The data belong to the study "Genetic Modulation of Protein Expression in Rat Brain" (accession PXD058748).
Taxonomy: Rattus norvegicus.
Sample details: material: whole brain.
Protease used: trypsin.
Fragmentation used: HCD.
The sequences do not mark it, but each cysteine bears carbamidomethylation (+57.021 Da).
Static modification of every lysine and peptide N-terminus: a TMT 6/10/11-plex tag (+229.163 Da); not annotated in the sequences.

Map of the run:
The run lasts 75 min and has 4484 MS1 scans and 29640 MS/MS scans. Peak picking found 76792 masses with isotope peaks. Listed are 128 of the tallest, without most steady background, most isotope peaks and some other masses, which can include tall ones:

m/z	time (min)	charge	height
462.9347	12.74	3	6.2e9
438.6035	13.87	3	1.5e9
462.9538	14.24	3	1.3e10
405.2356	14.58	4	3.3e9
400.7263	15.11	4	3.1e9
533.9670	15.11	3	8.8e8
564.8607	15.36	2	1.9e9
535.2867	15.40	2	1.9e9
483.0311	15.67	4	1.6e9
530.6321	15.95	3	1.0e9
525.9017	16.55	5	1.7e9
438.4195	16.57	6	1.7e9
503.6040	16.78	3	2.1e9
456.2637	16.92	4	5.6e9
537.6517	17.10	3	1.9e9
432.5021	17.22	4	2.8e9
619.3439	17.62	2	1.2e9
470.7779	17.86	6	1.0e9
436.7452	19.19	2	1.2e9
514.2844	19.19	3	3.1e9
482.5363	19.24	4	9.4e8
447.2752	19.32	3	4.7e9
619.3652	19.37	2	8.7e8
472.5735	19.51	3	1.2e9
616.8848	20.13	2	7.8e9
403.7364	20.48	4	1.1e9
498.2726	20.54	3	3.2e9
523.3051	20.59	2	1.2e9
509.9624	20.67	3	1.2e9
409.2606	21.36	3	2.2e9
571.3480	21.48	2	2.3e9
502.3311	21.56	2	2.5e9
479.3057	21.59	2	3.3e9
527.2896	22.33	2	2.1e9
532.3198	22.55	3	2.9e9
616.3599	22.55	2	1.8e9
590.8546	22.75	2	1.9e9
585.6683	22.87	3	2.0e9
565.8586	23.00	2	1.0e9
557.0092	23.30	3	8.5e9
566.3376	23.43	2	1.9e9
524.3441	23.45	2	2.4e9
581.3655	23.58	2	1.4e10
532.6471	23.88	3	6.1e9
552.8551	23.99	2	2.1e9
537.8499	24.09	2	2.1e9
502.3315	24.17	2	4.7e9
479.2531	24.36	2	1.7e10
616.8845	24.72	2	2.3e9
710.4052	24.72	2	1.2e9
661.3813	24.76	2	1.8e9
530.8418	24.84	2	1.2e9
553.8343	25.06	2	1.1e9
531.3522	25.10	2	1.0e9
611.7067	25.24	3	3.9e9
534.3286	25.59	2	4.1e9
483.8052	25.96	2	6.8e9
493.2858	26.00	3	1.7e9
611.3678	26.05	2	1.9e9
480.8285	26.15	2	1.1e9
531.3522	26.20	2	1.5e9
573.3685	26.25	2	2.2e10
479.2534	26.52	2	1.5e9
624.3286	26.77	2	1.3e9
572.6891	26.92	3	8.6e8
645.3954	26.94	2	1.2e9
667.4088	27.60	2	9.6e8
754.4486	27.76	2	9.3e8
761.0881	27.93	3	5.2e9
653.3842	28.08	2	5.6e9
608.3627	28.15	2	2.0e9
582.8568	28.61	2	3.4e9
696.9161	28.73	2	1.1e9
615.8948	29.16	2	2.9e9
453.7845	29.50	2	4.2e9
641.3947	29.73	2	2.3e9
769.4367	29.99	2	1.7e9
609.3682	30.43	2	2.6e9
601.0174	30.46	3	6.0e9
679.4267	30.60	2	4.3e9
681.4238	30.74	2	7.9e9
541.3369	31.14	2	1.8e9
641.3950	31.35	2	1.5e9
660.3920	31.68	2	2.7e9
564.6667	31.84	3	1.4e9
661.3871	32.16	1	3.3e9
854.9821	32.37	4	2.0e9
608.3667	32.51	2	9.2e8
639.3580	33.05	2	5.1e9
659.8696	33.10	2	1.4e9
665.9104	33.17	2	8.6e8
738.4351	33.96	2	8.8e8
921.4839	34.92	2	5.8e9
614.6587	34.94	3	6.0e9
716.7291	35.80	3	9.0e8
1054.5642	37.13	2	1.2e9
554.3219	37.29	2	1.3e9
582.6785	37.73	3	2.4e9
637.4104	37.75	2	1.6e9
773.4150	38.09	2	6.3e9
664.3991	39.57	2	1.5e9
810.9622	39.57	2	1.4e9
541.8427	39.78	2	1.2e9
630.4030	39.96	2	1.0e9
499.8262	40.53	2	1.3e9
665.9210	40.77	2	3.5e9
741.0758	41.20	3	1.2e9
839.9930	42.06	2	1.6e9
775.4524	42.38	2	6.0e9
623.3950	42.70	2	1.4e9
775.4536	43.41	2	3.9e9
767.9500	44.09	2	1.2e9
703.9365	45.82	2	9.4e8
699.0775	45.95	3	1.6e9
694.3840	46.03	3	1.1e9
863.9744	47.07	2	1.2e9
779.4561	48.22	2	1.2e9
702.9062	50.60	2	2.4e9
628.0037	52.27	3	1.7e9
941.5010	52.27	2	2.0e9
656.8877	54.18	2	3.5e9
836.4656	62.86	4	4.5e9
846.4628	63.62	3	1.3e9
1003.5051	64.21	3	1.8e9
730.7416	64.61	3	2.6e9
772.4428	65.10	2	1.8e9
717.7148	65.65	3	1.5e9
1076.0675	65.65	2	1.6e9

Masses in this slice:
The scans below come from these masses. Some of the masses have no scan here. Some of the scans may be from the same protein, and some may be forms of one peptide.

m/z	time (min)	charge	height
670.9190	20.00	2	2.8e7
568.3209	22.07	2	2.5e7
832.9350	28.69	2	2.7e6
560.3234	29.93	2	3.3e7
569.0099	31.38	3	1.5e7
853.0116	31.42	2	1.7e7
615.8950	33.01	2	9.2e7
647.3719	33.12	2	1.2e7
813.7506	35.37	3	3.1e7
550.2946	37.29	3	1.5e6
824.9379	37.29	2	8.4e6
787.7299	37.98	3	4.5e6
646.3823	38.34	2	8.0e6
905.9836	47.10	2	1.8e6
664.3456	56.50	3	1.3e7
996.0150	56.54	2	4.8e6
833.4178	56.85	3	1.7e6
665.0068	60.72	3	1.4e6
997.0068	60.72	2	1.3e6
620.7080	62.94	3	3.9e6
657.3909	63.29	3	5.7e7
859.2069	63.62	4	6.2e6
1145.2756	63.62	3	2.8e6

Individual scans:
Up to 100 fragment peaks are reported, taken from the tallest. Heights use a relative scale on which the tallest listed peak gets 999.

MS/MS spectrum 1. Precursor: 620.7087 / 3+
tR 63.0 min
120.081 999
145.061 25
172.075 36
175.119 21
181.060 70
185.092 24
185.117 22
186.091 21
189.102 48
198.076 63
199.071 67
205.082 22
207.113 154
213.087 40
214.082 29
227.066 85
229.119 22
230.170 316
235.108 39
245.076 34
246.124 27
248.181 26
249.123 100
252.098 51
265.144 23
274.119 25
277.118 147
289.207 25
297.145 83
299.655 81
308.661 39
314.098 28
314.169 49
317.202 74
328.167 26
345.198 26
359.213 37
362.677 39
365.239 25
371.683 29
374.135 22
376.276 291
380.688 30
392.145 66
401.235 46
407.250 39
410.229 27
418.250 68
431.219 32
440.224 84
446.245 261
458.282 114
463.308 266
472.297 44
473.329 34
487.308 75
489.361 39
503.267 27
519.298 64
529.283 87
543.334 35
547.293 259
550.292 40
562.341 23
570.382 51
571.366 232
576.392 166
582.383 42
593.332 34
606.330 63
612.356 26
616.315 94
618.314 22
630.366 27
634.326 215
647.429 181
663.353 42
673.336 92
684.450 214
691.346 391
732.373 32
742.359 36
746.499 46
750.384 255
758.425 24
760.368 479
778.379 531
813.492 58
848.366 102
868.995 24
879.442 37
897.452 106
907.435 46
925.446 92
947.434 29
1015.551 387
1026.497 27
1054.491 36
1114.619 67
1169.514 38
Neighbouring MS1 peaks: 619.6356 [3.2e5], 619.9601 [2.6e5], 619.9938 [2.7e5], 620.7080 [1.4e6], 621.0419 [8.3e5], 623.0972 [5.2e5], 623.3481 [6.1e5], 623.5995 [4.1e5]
Rank 1: LDLIESDVVALSK
Estimated probability: 99%
Close rivals: n/a
Annotation: whole tag (230.170), int. DVV (314.169), y5-NH3++ (365.239), y1 (376.276), b2 (458.282), y2 (463.308), b3 (571.366), y3 (576.392), y4 (647.429), b4 (684.450), y5 (746.499), b5 (813.492), b7 (1015.551), b8 (1114.619)

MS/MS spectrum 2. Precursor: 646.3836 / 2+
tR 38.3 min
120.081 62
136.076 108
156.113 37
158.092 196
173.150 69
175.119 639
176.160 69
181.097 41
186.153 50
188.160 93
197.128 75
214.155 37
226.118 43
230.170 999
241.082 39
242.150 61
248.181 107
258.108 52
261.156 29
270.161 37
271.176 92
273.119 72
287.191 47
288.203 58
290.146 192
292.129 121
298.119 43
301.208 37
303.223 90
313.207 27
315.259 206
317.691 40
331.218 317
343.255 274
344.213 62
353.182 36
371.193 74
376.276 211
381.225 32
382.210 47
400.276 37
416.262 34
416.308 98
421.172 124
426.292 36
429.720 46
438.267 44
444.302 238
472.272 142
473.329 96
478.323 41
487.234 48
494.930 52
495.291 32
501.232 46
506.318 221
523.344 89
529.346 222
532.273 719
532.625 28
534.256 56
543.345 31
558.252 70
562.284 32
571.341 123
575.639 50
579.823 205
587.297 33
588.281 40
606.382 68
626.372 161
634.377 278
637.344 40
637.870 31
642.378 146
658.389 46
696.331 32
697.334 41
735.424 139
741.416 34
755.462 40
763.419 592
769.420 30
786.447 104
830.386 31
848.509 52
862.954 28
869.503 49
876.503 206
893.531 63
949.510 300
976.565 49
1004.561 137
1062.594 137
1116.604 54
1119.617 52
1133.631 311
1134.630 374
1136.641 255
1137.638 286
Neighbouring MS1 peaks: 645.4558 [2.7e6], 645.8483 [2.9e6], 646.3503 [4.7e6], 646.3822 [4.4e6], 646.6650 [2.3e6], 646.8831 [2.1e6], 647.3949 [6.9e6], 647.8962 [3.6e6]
Rank 1: LYQELQIR
Estimated probability: 99%
Close rivals: n/a
Annotation: immonium Y (136.076), y1-NH3 (158.092), y1 (175.119), whole tag (230.170), y2-NH3 (271.176), y2 (288.203), a1 (315.259), b1 (343.255), int. QEL-H2O (353.182), int. QEL (371.193), y3 (416.262), int. YQE (421.172), a2 (478.323), b2 (506.318), y4 (529.346), int. YQEL (534.256), a3 (606.382), b3 (634.377), precursor-NH3++ (637.870), y5 (658.389), a4 (735.424), b4 (763.419), y6-NH3 (769.420), y6 (786.447), a5 (848.509), b5 (876.503), y7 (949.510), a6 (976.565), b6 (1004.561)

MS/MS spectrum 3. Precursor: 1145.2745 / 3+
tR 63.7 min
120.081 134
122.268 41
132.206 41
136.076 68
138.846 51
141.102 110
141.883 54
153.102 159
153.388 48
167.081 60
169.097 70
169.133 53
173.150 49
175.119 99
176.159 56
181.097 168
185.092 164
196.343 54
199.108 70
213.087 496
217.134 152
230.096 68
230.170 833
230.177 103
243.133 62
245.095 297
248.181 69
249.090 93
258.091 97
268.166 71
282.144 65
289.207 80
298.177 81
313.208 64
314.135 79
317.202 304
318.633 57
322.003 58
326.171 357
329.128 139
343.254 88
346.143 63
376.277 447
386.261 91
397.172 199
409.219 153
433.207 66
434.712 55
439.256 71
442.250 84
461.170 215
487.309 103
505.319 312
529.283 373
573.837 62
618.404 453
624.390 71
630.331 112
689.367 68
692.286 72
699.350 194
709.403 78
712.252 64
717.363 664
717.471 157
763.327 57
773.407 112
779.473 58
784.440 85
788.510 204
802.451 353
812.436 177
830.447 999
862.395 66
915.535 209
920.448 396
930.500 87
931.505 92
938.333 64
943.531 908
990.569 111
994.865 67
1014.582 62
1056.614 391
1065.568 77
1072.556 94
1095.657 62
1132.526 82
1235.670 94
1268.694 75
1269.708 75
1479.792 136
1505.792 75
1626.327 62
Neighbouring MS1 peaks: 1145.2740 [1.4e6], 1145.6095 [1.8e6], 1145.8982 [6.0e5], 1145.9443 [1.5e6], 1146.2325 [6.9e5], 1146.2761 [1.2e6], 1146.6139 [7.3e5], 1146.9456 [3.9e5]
Rank 1: SPDTSLLLPDLLPM[Oxidation]TDPFGSTSDAVIEK
Estimated probability: 99%
Close rivals: n/a
Annotation: immonium F (120.081), int. PD-CO (185.092), int. PD (213.087), whole tag (230.170), int. IE (243.133), int. PM[Oxidation] (245.095), int. M[Oxidation]T (249.090), a1 (289.207), int. PDT (314.135), b1 (317.202), int. LPD (326.171), int. PM[Oxidation]T (346.143), y1 (376.277), a2 (386.261), int. LLPD (439.256), int. PM[Oxidation]TD (461.170), y2-H2O (487.309), y2 (505.319), b3 (529.283), y3 (618.404), b4 (630.331), a5 (689.367), b5-H2O (699.350), b5 (717.363), y4 (717.471), y5 (788.510), a6 (802.451), b6-H2O (812.436), b6 (830.447), a7 (915.535), b7 (943.531), y7 (990.569), b8 (1056.614), y10 (1235.670), b10 (1268.694), b10 iso1 (1269.708), y12 (1479.792)

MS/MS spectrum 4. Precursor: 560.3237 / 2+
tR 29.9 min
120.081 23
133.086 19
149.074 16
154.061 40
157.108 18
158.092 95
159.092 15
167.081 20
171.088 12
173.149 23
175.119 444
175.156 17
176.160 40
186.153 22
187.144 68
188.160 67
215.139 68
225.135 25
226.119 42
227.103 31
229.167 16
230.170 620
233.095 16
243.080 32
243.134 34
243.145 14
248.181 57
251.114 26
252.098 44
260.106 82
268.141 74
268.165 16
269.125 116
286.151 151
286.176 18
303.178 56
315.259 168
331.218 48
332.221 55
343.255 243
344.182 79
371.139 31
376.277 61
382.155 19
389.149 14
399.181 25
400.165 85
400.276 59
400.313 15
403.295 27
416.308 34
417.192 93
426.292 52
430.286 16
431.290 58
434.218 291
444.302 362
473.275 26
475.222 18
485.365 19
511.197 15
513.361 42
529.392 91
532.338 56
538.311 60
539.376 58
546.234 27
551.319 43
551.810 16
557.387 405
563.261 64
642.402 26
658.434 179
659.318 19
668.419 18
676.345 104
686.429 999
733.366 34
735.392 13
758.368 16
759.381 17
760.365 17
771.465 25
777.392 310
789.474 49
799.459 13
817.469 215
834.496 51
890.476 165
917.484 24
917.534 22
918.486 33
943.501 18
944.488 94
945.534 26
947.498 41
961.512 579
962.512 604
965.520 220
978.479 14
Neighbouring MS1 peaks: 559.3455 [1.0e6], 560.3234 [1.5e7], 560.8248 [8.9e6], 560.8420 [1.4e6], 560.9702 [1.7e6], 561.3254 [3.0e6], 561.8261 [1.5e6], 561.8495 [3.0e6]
Rank 1: LTLEMQR
Estimated probability: 99%
Close rivals: n/a
Annotation: y1-H2O (157.108), y1-NH3 (158.092), y1 (175.119), int. TL-CO (187.144), int. TL (215.139), whole tag (230.170), int. LE (243.134), int. MQ (260.106), y2-NH3 (286.151), y2 (303.178), a1 (315.259), b1 (343.255), int. TLE (344.182), int. EMQ-H2O (371.139), int. EMQ (389.149), a2 (416.308), y3-NH3 (417.192), b2-H2O (426.292), y3 (434.218), b2 (444.302), int. TLEM (475.222), a3 (529.392), b3-H2O (539.376), y4-NH3 (546.234), precursor-H2O++ (551.319), precursor-NH3++ (551.810), b3 (557.387), y4 (563.261), a4 (658.434), y5-NH3 (659.318), b4-H2O (668.419), y5 (676.345), b4 (686.429), y6-H2O (759.381), y6-NH3 (760.365), y6 (777.392), a5 (789.474), b5-H2O (799.459), b5 (817.469), a6 (917.534), b6 (945.534)

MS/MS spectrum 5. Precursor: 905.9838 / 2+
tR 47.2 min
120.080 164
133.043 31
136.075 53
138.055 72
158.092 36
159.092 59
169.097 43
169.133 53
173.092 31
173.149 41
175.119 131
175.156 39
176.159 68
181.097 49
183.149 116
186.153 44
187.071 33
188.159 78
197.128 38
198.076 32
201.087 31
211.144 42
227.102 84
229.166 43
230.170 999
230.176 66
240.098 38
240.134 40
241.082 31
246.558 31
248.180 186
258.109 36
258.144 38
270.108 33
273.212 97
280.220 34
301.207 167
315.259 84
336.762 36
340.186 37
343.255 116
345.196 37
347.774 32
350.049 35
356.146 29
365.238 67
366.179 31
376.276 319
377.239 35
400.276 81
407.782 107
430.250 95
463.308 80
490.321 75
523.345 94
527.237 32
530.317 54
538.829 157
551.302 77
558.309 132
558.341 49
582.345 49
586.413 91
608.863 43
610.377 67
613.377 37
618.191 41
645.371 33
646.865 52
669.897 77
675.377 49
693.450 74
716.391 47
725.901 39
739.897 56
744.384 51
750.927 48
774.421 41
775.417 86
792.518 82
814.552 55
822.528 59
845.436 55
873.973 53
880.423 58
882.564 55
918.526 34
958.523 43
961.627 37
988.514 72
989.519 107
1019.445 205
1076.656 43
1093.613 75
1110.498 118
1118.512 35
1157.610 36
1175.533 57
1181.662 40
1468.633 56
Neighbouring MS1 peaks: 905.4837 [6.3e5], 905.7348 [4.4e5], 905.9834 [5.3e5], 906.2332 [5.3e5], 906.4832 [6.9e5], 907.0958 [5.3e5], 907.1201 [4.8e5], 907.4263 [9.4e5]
Rank 1: AEQWCDVGIFK
Estimated probability: 99%
Close rivals: n/a
Annotation: immonium F (120.080), immonium C(cam) (133.043), immonium W (159.092), whole tag (230.170), a1 (273.212), b1 (301.207), y1 (376.276), b2 (430.250), y2 (523.345), a3 (530.317), b3 (558.309), y4 (693.450), a4 (716.391), b4 (744.384), y5 (792.518), b6 (1019.445), b7 (1118.512), b8 (1175.533)

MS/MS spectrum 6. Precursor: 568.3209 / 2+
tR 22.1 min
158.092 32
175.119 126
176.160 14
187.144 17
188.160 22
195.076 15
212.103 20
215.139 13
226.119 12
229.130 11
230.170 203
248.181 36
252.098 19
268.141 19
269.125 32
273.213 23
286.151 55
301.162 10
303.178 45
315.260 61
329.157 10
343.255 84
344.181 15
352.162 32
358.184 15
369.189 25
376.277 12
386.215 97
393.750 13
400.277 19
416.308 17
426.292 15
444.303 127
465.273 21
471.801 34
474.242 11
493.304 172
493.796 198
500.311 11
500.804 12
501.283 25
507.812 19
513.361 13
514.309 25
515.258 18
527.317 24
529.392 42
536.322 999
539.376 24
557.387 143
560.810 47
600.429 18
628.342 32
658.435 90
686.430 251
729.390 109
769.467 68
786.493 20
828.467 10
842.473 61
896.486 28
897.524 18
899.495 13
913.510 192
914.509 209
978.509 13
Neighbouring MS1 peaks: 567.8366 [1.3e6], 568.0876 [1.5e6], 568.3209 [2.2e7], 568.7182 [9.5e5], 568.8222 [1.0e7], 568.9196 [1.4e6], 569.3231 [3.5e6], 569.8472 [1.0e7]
Against scan 4, the neutral mass is about 15.99 Da heavier. Shared peaks include that scan's b1, b2, b3, b4, y1 and y2.
Rank 1: LTLEM[Oxidation]QR
Estimated probability: 99%
Close rivals: n/a
Annotation: y1-NH3 (158.092), y1 (175.119), whole tag (230.170), y2-NH3 (286.151), y2 (303.178), a1 (315.260), b1 (343.255), int. TLE (344.181), y3-CH4SO (386.215), a2 (416.308), b2-H2O (426.292), b2 (444.303), y4-CH4SO (515.258), a3 (529.392), precursor-CH4SO++ (536.322), b3-H2O (539.376), b3 (557.387), y5-CH4SO (628.342), a4 (658.435), b4 (686.430), y6-CH4SO (729.390), b5-CH4SO (769.467), b6-CH4SO (897.524)

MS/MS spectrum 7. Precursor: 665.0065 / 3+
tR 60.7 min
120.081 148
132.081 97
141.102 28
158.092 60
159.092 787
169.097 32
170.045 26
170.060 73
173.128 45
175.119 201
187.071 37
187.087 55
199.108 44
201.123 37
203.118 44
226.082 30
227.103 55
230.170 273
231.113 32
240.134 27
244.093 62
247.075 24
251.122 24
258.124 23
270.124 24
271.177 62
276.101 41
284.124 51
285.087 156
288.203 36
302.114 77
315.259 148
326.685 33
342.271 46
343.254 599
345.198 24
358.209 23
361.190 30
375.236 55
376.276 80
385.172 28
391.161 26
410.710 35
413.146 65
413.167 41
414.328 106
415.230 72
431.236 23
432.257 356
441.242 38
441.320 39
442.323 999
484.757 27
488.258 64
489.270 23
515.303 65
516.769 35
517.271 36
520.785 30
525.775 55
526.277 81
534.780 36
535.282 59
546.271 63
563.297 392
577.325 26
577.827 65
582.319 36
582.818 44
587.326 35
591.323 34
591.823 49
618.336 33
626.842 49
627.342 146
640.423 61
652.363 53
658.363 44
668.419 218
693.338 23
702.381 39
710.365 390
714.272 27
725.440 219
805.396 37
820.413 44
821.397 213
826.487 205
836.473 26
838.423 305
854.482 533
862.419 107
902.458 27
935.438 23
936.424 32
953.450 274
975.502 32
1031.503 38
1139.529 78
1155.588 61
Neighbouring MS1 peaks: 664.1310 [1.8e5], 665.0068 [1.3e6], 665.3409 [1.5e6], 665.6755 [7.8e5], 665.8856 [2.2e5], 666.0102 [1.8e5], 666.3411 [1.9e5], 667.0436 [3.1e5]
Rank 1: IVPEGEWDQFMGSLR
Estimated probability: 99%
Close rivals: n/a
Annotation: immonium F (120.081), y1-NH3 (158.092), immonium W (159.092), int. SL-CO (173.128), y1 (175.119), int. EG (187.071), int. PE-CO (199.108), int. SL (201.123), int. PE (227.103), whole tag (230.170), int. DQ (244.093), y2-NH3 (271.177), int. MGS (276.101), int. PEG (284.124), y2 (288.203), int. WD (302.114), a1 (315.259), b1 (343.254), y3-NH3 (358.209), y3 (375.236), int. DQF (391.161), y7-H2O++ (410.710), int. PEGE (413.167), a2 (414.328), y4-NH3 (415.230), y4 (432.257), b2 (442.323), y5-NH3 (546.271), y5 (563.297), a4 (640.423), b4 (668.419), y6-NH3 (693.338), y6 (710.365), int. PEGEWD (714.272), b5 (725.440), y7-H2O (820.413), y7-NH3 (821.397), a6 (826.487), b6-H2O (836.473), y7 (838.423), b6 (854.482), y8-H2O (935.438), y8-NH3 (936.424), y8 (953.450), y9 (1139.529), b8 (1155.588)

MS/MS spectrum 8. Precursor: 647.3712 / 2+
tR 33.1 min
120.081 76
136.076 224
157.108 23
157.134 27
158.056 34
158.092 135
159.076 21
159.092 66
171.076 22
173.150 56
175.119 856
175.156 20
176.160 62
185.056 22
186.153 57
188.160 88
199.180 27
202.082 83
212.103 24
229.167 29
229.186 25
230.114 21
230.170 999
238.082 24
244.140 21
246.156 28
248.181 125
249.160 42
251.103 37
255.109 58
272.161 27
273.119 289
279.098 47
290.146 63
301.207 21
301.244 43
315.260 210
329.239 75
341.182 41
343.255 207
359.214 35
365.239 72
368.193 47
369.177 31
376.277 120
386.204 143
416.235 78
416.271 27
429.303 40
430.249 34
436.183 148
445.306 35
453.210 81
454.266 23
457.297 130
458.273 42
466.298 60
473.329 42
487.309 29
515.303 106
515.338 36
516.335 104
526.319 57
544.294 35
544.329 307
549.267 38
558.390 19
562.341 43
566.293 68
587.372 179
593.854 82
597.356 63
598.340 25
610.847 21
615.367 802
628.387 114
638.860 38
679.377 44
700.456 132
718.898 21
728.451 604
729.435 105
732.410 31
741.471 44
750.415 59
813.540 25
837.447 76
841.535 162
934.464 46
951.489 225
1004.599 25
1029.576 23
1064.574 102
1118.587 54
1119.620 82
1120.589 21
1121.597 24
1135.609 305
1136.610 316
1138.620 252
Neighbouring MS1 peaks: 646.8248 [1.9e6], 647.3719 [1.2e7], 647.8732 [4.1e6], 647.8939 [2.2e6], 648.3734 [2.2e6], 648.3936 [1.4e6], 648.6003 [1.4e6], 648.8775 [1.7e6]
Rank 1: LNSAIIYDR
Estimated probability: 99%
Close rivals: n/a
Annotation: immonium Y (136.076), y1-H2O (157.108), y1-NH3 (158.092), int. SA (159.076), y1 (175.119), int. NS (202.082), whole tag (230.170), int. YD-CO (251.103), int. SAI (272.161), y2-NH3 (273.119), int. YD (279.098), y2 (290.146), a1 (315.260), b1 (343.255), int. NSAI (386.204), a2 (429.303), y3-NH3 (436.183), y3 (453.210), b2 (457.297), a3 (516.335), b3-H2O (526.319), b3 (544.329), y4-NH3 (549.267), y4 (566.293), a4 (587.372), b4-H2O (597.356), b4-NH3 (598.340), b4 (615.367), precursor-NH3++ (638.860), y5 (679.377), a5 (700.456), b5 (728.451), y6-H2O (732.410), y6 (750.415), a6 (813.540), y7 (837.447), b6 (841.535), y8-NH3 (934.464), y8 (951.489), b7 (1004.599), b8 (1119.620)
Probably mixed in: ADVIITSGGVSM[Oxidation]GEK/3 at m/z 646.69, with y1 (376.277), b2 (416.235), b3 (515.303), y3 (562.341), b4 (628.387), b5 (741.471)

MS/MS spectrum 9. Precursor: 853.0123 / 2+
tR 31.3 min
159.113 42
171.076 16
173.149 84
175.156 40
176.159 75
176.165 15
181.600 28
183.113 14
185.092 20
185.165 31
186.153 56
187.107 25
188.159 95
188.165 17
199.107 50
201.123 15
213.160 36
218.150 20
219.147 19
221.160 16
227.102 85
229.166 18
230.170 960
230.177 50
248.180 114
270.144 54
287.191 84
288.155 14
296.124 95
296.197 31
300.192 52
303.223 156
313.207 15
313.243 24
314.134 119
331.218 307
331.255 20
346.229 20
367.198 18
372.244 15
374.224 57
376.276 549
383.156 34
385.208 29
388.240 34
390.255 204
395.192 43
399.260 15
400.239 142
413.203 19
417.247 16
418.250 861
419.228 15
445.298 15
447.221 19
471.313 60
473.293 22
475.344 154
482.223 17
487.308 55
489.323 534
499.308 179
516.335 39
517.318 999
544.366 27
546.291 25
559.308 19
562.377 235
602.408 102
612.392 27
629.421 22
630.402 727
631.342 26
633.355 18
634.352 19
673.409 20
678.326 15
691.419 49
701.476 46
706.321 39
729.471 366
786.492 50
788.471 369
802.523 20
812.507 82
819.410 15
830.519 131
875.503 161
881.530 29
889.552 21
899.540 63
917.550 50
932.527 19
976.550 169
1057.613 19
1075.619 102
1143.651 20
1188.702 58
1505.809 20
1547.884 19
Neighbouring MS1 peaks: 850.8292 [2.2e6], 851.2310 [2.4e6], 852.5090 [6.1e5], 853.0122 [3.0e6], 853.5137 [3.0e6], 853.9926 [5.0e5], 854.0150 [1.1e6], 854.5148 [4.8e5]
Rank 1: TSVIVTSPESVK
Estimated probability: 99%
Close rivals: n/a
Annotation: int. SV-CO (159.113), int. VT-H2O (183.113), int. SP (185.092), int. VI-CO (185.165), int. SV (187.107), int. PE-CO (199.107), int. VT (201.123), int. VI (213.160), int. PE (227.102), whole tag (230.170), int. VTS-H2O (270.144), int. VTS (288.155), int. SPE-H2O (296.124), int. SVI (300.192), a1 (303.223), int. SPE (314.134), b1 (331.218), y1 (376.276), int. VTSP (385.208), a2 (390.255), int. SVIV (399.260), b2-H2O (400.239), int. PESV (413.203), b2 (418.250), y2 (475.344), a3 (489.323), b3-H2O (499.308), b3 (517.318), y3-H2O (544.366), y3 (562.377), a4 (602.408), b4-H2O (612.392), b4 (630.402), y4-H2O (673.409), y4 (691.419), a5 (701.476), b5 (729.471), y5 (788.471), a6 (802.523), b6-H2O (812.507), b6 (830.519), y6 (875.503), a7 (889.552), b7-H2O (899.540), b7 (917.550), y7 (976.550), y8-H2O (1057.613), y8 (1075.619), b9 (1143.651), y9 (1188.702)

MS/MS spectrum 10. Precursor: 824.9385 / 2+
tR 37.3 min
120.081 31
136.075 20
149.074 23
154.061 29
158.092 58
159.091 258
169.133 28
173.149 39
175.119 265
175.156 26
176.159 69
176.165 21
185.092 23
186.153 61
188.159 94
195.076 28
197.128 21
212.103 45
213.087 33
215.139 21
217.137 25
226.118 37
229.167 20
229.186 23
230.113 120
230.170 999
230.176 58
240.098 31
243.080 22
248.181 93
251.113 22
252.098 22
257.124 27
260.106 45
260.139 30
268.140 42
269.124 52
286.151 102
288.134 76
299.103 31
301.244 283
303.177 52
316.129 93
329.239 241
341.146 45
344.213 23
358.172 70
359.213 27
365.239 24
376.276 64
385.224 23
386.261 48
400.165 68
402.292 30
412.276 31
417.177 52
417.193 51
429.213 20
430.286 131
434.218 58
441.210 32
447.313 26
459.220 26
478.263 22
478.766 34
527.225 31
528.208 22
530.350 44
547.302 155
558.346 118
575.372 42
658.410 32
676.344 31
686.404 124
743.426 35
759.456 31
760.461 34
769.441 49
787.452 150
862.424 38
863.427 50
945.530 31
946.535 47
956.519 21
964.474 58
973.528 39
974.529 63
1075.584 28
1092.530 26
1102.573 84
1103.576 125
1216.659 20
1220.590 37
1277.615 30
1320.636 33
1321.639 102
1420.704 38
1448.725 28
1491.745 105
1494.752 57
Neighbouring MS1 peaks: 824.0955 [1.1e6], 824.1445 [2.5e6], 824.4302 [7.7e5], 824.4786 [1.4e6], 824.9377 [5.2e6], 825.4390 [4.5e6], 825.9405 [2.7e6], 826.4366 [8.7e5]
Rank 1: VTQQTWEIMQR
Estimated probability: 99%
Close rivals: n/a
Annotation: y1-NH3 (158.092), immonium W (159.091), y1 (175.119), whole tag (230.170), y2-NH3 (286.151), a1 (301.244), y2 (303.177), b1 (329.239), int. TQQ (358.172), a2 (402.292), b2-H2O (412.276), int. TWE (417.177), y3-NH3 (417.193), int. WEI (429.213), b2 (430.286), y3 (434.218), int. TQQT (459.220), a3 (530.350), y4 (547.302), b3 (558.346), a4 (658.410), y5 (676.344), b4 (686.404), a5 (759.456), b5-H2O (769.441), b5 (787.452), y6 (862.424), a6 (945.530), b6 (973.528), b7 (1102.573), y10 (1320.636)

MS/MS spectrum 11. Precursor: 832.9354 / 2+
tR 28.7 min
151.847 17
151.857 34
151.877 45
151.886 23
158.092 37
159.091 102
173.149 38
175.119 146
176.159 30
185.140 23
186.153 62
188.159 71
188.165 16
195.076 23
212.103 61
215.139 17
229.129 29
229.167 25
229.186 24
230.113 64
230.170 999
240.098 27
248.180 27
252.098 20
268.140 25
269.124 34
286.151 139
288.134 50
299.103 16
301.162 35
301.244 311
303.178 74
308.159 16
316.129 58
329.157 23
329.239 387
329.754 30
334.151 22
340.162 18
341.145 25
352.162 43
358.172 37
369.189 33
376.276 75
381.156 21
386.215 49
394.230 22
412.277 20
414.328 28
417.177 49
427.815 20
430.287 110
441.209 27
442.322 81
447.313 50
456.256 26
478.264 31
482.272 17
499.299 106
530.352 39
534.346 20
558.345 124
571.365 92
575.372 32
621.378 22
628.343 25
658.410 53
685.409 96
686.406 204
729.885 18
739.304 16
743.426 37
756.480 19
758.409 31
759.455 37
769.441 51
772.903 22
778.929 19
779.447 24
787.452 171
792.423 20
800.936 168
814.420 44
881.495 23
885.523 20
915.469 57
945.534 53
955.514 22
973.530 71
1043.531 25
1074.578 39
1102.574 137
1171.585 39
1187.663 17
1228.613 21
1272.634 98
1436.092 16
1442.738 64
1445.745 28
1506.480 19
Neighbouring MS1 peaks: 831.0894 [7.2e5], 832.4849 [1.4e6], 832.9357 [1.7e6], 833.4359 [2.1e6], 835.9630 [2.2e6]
Compared with scan 10, the neutral mass is about 15.99 Da heavier. Recurring here: that scan's b2, b3, b4, b5, b6, b7, y1 and y2.
Rank 1: VTQQTWEIM[Oxidation]QR
Estimated probability: 99%
Close rivals: n/a
Annotation: y1-NH3 (158.092), immonium W (159.091), y1 (175.119), whole tag (230.170), y2-NH3 (286.151), a1 (301.244), y2 (303.178), b1 (329.239), int. TQQ-H2O (340.162), int. TQQ (358.172), y3-CH4SO (386.215), b2-H2O (412.277), int. TWE (417.177), b2 (430.287), y4-CH4SO (499.299), a3 (530.352), b3 (558.345), y5-CH4SO (628.343), a4 (658.410), b4 (686.406), a5 (759.455), b5-H2O (769.441), b5 (787.452), precursor-CH4SO++ (800.936), y6-CH4SO (814.420), y7-CH4SO (915.469), a6 (945.534), b6-H2O (955.514), b6 (973.530), y8-CH4SO (1043.531), a7 (1074.578), b7 (1102.574), y9-CH4SO (1171.585), y10-CH4SO (1272.634)

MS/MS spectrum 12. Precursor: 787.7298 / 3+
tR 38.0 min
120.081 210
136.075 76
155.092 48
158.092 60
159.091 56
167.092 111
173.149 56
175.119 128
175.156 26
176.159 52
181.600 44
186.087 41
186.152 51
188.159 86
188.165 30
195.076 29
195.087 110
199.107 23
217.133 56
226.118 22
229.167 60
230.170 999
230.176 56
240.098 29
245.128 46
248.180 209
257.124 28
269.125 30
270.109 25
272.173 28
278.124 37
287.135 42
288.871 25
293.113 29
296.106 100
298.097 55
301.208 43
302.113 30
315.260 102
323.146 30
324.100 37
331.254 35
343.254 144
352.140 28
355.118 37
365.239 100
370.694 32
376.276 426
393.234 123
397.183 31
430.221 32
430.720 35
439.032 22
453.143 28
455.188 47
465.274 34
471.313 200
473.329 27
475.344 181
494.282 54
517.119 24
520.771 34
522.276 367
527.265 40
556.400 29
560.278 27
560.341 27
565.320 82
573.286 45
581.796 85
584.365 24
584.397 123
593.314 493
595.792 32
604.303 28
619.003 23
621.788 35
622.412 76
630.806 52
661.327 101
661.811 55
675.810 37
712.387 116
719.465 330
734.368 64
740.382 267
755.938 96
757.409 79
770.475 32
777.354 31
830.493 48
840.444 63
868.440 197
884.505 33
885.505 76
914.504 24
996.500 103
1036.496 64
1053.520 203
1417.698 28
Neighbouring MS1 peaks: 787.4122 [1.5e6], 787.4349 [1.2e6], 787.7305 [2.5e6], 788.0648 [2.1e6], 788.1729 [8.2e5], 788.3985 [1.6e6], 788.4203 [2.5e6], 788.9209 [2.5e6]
Rank 1: YEAFQQGHCYEPFVK
Estimated probability: 99%
Close rivals: n/a
Annotation: immonium F (120.081), immonium Y (136.075), int. QG-CO (158.092), int. GH-CO (167.092), int. QG (186.087), int. GH (195.087), int. PF-CO (217.133), whole tag (230.170), int. PF (245.128), int. QQ (257.124), int. YE (293.113), int. CY-CO (296.106), int. HC (298.097), int. QGH (323.146), int. CY (324.100), int. GHC (355.118), a1 (365.239), y1 (376.276), b1 (393.234), int. CYE (453.143), y2 (475.344), a2 (494.282), b2 (522.276), a3 (565.320), b3 (593.314), b8++ (595.792), y3 (622.412), b9++ (675.810), a4 (712.387), y4 (719.465), b4 (740.382), y5-H2O (830.493), a5 (840.444), b5 (868.440), b6 (996.500), b7-NH3 (1036.496), b7 (1053.520)

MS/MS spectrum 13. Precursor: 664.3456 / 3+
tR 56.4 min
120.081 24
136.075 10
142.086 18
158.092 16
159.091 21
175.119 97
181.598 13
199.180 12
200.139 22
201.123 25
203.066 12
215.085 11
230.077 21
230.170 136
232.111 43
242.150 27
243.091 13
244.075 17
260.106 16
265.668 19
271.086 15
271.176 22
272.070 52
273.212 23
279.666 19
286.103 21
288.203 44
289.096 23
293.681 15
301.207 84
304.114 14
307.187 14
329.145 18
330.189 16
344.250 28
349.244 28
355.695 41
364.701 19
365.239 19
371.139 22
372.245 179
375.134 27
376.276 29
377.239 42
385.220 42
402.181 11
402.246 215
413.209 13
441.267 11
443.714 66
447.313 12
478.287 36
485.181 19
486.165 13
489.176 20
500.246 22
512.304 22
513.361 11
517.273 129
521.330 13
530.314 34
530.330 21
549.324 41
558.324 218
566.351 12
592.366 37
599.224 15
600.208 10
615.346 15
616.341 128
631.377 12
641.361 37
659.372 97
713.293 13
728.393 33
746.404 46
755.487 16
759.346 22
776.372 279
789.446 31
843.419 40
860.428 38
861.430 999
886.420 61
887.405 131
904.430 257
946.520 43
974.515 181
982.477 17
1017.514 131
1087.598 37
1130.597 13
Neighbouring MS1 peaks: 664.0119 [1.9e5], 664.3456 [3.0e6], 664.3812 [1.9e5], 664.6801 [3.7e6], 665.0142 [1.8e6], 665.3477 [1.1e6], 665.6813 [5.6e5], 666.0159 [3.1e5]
Rank 1: AAWTSDIIQCVDNIR
Estimated probability: 99%
Close rivals: n/a
Annotation: y1-NH3 (158.092), immonium W (159.091), y1 (175.119), int. SD (203.066), int. DN (230.077), whole tag (230.170), int. CV-CO (232.111), int. IQ (242.150), int. CV (260.106), y2-NH3 (271.176), a1 (273.212), int. TSD-H2O (286.103), y2 (288.203), int. QC (289.096), b1 (301.207), int. TSD (304.114), int. VDN (329.145), a2 (344.250), b2 (372.245), int. CVD (375.134), y3-NH3 (385.220), int. IQC (402.181), y3 (402.246), y7-H2O++ (443.714), int. CVDN (489.176), y4-NH3 (500.246), y4 (517.273), a3 (530.330), b3 (558.324), y5 (616.341), a4 (631.377), b4-H2O (641.361), b4 (659.372), b5-H2O (728.393), b5 (746.404), y6-NH3 (759.346), y6 (776.372), b6-H2O (843.419), b6 (861.430), y7-H2O (886.420), y7-NH3 (887.405), y7 (904.430), a7 (946.520), b7 (974.515), y8 (1017.514), b8 (1087.598), y9 (1130.597)

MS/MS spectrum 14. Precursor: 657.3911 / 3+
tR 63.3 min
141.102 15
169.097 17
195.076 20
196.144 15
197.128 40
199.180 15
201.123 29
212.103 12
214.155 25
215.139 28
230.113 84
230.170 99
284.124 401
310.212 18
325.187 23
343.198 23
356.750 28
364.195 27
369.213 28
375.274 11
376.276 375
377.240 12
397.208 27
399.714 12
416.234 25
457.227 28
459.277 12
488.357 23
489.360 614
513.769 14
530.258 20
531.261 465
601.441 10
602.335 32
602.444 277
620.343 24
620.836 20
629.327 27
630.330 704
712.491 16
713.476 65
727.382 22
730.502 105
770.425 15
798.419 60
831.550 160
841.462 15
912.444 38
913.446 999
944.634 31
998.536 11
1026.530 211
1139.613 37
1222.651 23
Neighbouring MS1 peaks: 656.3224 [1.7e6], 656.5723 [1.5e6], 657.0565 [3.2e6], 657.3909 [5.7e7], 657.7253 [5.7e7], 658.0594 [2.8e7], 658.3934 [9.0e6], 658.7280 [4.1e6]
Rank 1: GEDVPADILTQILK
Estimated probability: 99%
Close rivals: n/a
Annotation: int. PA-CO (141.102), int. PA (169.097), int. VP (197.128), int. TQ-H2O (212.103), int. LT (215.139), int. TQ (230.113), whole tag (230.170), int. PAD (284.124), int. LTQ-H2O (325.187), int. LTQ (343.198), y1 (376.276), int. PADI (397.208), b2 (416.234), y2 (489.360), b3 (531.261), a4 (602.335), y3 (602.444), b4 (630.330), y4-H2O (712.491), y4-NH3 (713.476), b5 (727.382), y4 (730.502), a6 (770.425), b6 (798.419), y5 (831.550), b7 (913.446), y6 (944.634), a8 (998.536), b8 (1026.530), b9 (1139.613), b10-H2O (1222.651)

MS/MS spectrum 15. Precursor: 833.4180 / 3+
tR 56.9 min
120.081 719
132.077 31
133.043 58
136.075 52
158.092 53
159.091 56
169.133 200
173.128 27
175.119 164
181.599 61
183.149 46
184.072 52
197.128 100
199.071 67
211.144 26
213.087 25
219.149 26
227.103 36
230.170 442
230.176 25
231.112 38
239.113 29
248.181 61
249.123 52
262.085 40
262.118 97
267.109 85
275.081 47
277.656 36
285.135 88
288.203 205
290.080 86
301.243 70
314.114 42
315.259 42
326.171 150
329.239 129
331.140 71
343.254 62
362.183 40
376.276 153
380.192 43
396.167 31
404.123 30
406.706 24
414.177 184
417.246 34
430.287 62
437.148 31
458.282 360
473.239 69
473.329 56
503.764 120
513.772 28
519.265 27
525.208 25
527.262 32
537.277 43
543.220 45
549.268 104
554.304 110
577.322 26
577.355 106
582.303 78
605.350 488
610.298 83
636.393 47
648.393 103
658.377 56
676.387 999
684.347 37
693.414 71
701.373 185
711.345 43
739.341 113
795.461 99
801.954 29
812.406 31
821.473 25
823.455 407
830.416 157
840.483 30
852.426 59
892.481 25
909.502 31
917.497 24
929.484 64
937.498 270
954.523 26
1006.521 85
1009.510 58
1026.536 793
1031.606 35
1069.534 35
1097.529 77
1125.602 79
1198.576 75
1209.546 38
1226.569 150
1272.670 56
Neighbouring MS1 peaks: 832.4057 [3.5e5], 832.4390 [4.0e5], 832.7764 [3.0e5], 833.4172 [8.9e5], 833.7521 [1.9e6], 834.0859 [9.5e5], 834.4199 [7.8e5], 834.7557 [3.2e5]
Rank 1: VEFAFNCEFVPVEFHEIR
Estimated probability: 99%
Close rivals: n/a
Annotation: immonium F (120.081), immonium C(cam) (133.043), y1-NH3 (158.092), int. VP-CO (169.133), y1 (175.119), int. VP (197.128), whole tag (230.170), int. HE-CO (239.113), int. CE-CO (262.085), int. FN (262.118), int. HE (267.109), int. NC (275.081), y4++ (277.656), int. FH (285.135), y2 (288.203), int. CE (290.080), a1 (301.243), int. PVE (326.171), b1 (329.239), int. HEI-H2O (362.183), int. HEI (380.192), int. EFH-H2O (396.167), int. NCE (404.123), y6-H2O++ (406.706), int. EFH (414.177), y3 (417.246), a2 (430.287), int. CEF (437.148), b2 (458.282), int. EFVP (473.239), y8++ (513.772), int. FHEI (527.262), y4-NH3 (537.277), int. EFHE (543.220), y4 (554.304), a3 (577.355), b3 (605.350), int. PVEFH (610.298), a4 (648.393), b4-H2O (658.377), b4 (676.387), y5-NH3 (684.347), y5 (701.373), int. PVEFHE (739.341), a5 (795.461), y6-H2O (812.406), b5 (823.455), y6 (830.416), a6 (909.502), y7 (929.484), b6 (937.498), y8-NH3 (1009.510), y8 (1026.536), a7 (1069.534), b7 (1097.529), y9 (1125.602), a8 (1198.576), b8-NH3 (1209.546), b8 (1226.569), y10 (1272.670)

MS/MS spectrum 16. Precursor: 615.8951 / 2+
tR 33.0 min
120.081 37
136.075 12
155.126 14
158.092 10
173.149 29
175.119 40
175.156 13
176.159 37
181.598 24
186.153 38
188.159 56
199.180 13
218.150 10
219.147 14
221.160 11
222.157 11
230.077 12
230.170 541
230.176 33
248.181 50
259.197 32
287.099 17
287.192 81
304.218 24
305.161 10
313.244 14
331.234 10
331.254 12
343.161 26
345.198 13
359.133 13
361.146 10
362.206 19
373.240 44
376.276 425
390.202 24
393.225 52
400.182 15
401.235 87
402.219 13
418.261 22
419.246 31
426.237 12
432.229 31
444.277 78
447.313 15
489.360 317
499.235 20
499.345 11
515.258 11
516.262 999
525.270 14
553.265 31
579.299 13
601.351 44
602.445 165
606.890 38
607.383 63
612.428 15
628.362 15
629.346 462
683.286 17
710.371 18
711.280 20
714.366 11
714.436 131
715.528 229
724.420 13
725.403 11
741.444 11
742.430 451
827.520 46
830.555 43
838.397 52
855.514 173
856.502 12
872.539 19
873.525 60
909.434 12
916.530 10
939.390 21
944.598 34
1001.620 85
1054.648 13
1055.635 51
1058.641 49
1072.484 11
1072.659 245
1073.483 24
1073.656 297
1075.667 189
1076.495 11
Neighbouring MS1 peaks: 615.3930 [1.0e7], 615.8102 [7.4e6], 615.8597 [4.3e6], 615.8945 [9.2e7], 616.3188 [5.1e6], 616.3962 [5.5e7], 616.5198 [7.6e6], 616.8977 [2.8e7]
Rank 1: GNDLLLK
Estimated probability: 99%
Close rivals: n/a
Annotation: int. ND (230.077), whole tag (230.170), a1 (259.197), b1 (287.192), int. NDL (343.161), a2 (373.240), y1 (376.276), b2 (401.235), y2 (489.360), b3-NH3 (499.235), b3 (516.262), a4 (601.351), y3 (602.445), precursor-H2O++ (606.890), precursor-NH3++ (607.383), b4 (629.346), a5 (714.436), y4 (715.528), b5-H2O (724.420), b5-NH3 (725.403), b5 (742.430), a6 (827.520), y5 (830.555), b6 (855.514), y6 (944.598)

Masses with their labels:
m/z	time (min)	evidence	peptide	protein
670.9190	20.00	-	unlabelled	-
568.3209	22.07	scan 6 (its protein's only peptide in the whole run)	LTLEM[Oxidation]QR	Prodh (rests on one peptide)
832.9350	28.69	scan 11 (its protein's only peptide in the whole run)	VTQQTWEIM[Oxidation]QR	Gsdmd (rests on one peptide)
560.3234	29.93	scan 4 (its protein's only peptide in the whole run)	LTLEMQR	Prodh (rests on one peptide)
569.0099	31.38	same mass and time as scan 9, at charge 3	TSVIVTSPESVK	Cyp46a1
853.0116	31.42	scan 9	TSVIVTSPESVK	Cyp46a1
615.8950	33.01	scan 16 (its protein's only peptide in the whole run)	GNDLLLK	Abhd16a (rests on one peptide)
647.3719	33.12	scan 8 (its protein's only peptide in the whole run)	LNSAIIYDR	Rrm1 (rests on one peptide)
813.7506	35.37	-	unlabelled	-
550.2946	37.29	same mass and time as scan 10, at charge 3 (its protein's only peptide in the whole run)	VTQQTWEIMQR	Gsdmd (rests on one peptide)
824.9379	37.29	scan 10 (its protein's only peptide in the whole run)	VTQQTWEIMQR	Gsdmd (rests on one peptide)
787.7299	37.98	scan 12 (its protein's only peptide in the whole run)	YEAFQQGHCYEPFVK	Sez6 (rests on one peptide)
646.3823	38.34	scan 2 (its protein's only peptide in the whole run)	LYQELQIR	Ppp1r13b (rests on one peptide)
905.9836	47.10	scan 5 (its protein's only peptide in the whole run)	AEQWCDVGIFK	Hcfc2 (rests on one peptide)
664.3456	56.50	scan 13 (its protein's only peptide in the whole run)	AAWTSDIIQCVDNIR	Rasgrf1 (rests on one peptide)
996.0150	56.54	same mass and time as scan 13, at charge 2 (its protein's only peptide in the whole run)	AAWTSDIIQCVDNIR	Rasgrf1 (rests on one peptide)
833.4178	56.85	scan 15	VEFAFNCEFVPVEFHEIR	Sbf2
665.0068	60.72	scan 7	IVPEGEWDQFMGSLR	Nsun2
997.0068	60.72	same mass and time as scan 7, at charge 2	IVPEGEWDQFMGSLR	Nsun2
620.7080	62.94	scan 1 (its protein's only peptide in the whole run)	LDLIESDVVALSK	Efcab14 (rests on one peptide)
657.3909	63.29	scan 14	GEDVPADILTQILK	Cyp46a1
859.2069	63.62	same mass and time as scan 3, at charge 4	SPDTSLLLPDLLPM[Oxidation]TDPFGSTSDAVIEK	Aak1
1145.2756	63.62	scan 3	SPDTSLLLPDLLPM[Oxidation]TDPFGSTSDAVIEK	Aak1

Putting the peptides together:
- Scans 9 and 14: 2 peptides of Cytochrome P450, family 46, subfamily a, polypeptide 1 (Cyp46a1, A0ABK0LFA2). These scans cover residues 83-94 and 268-281 of its 507 residues.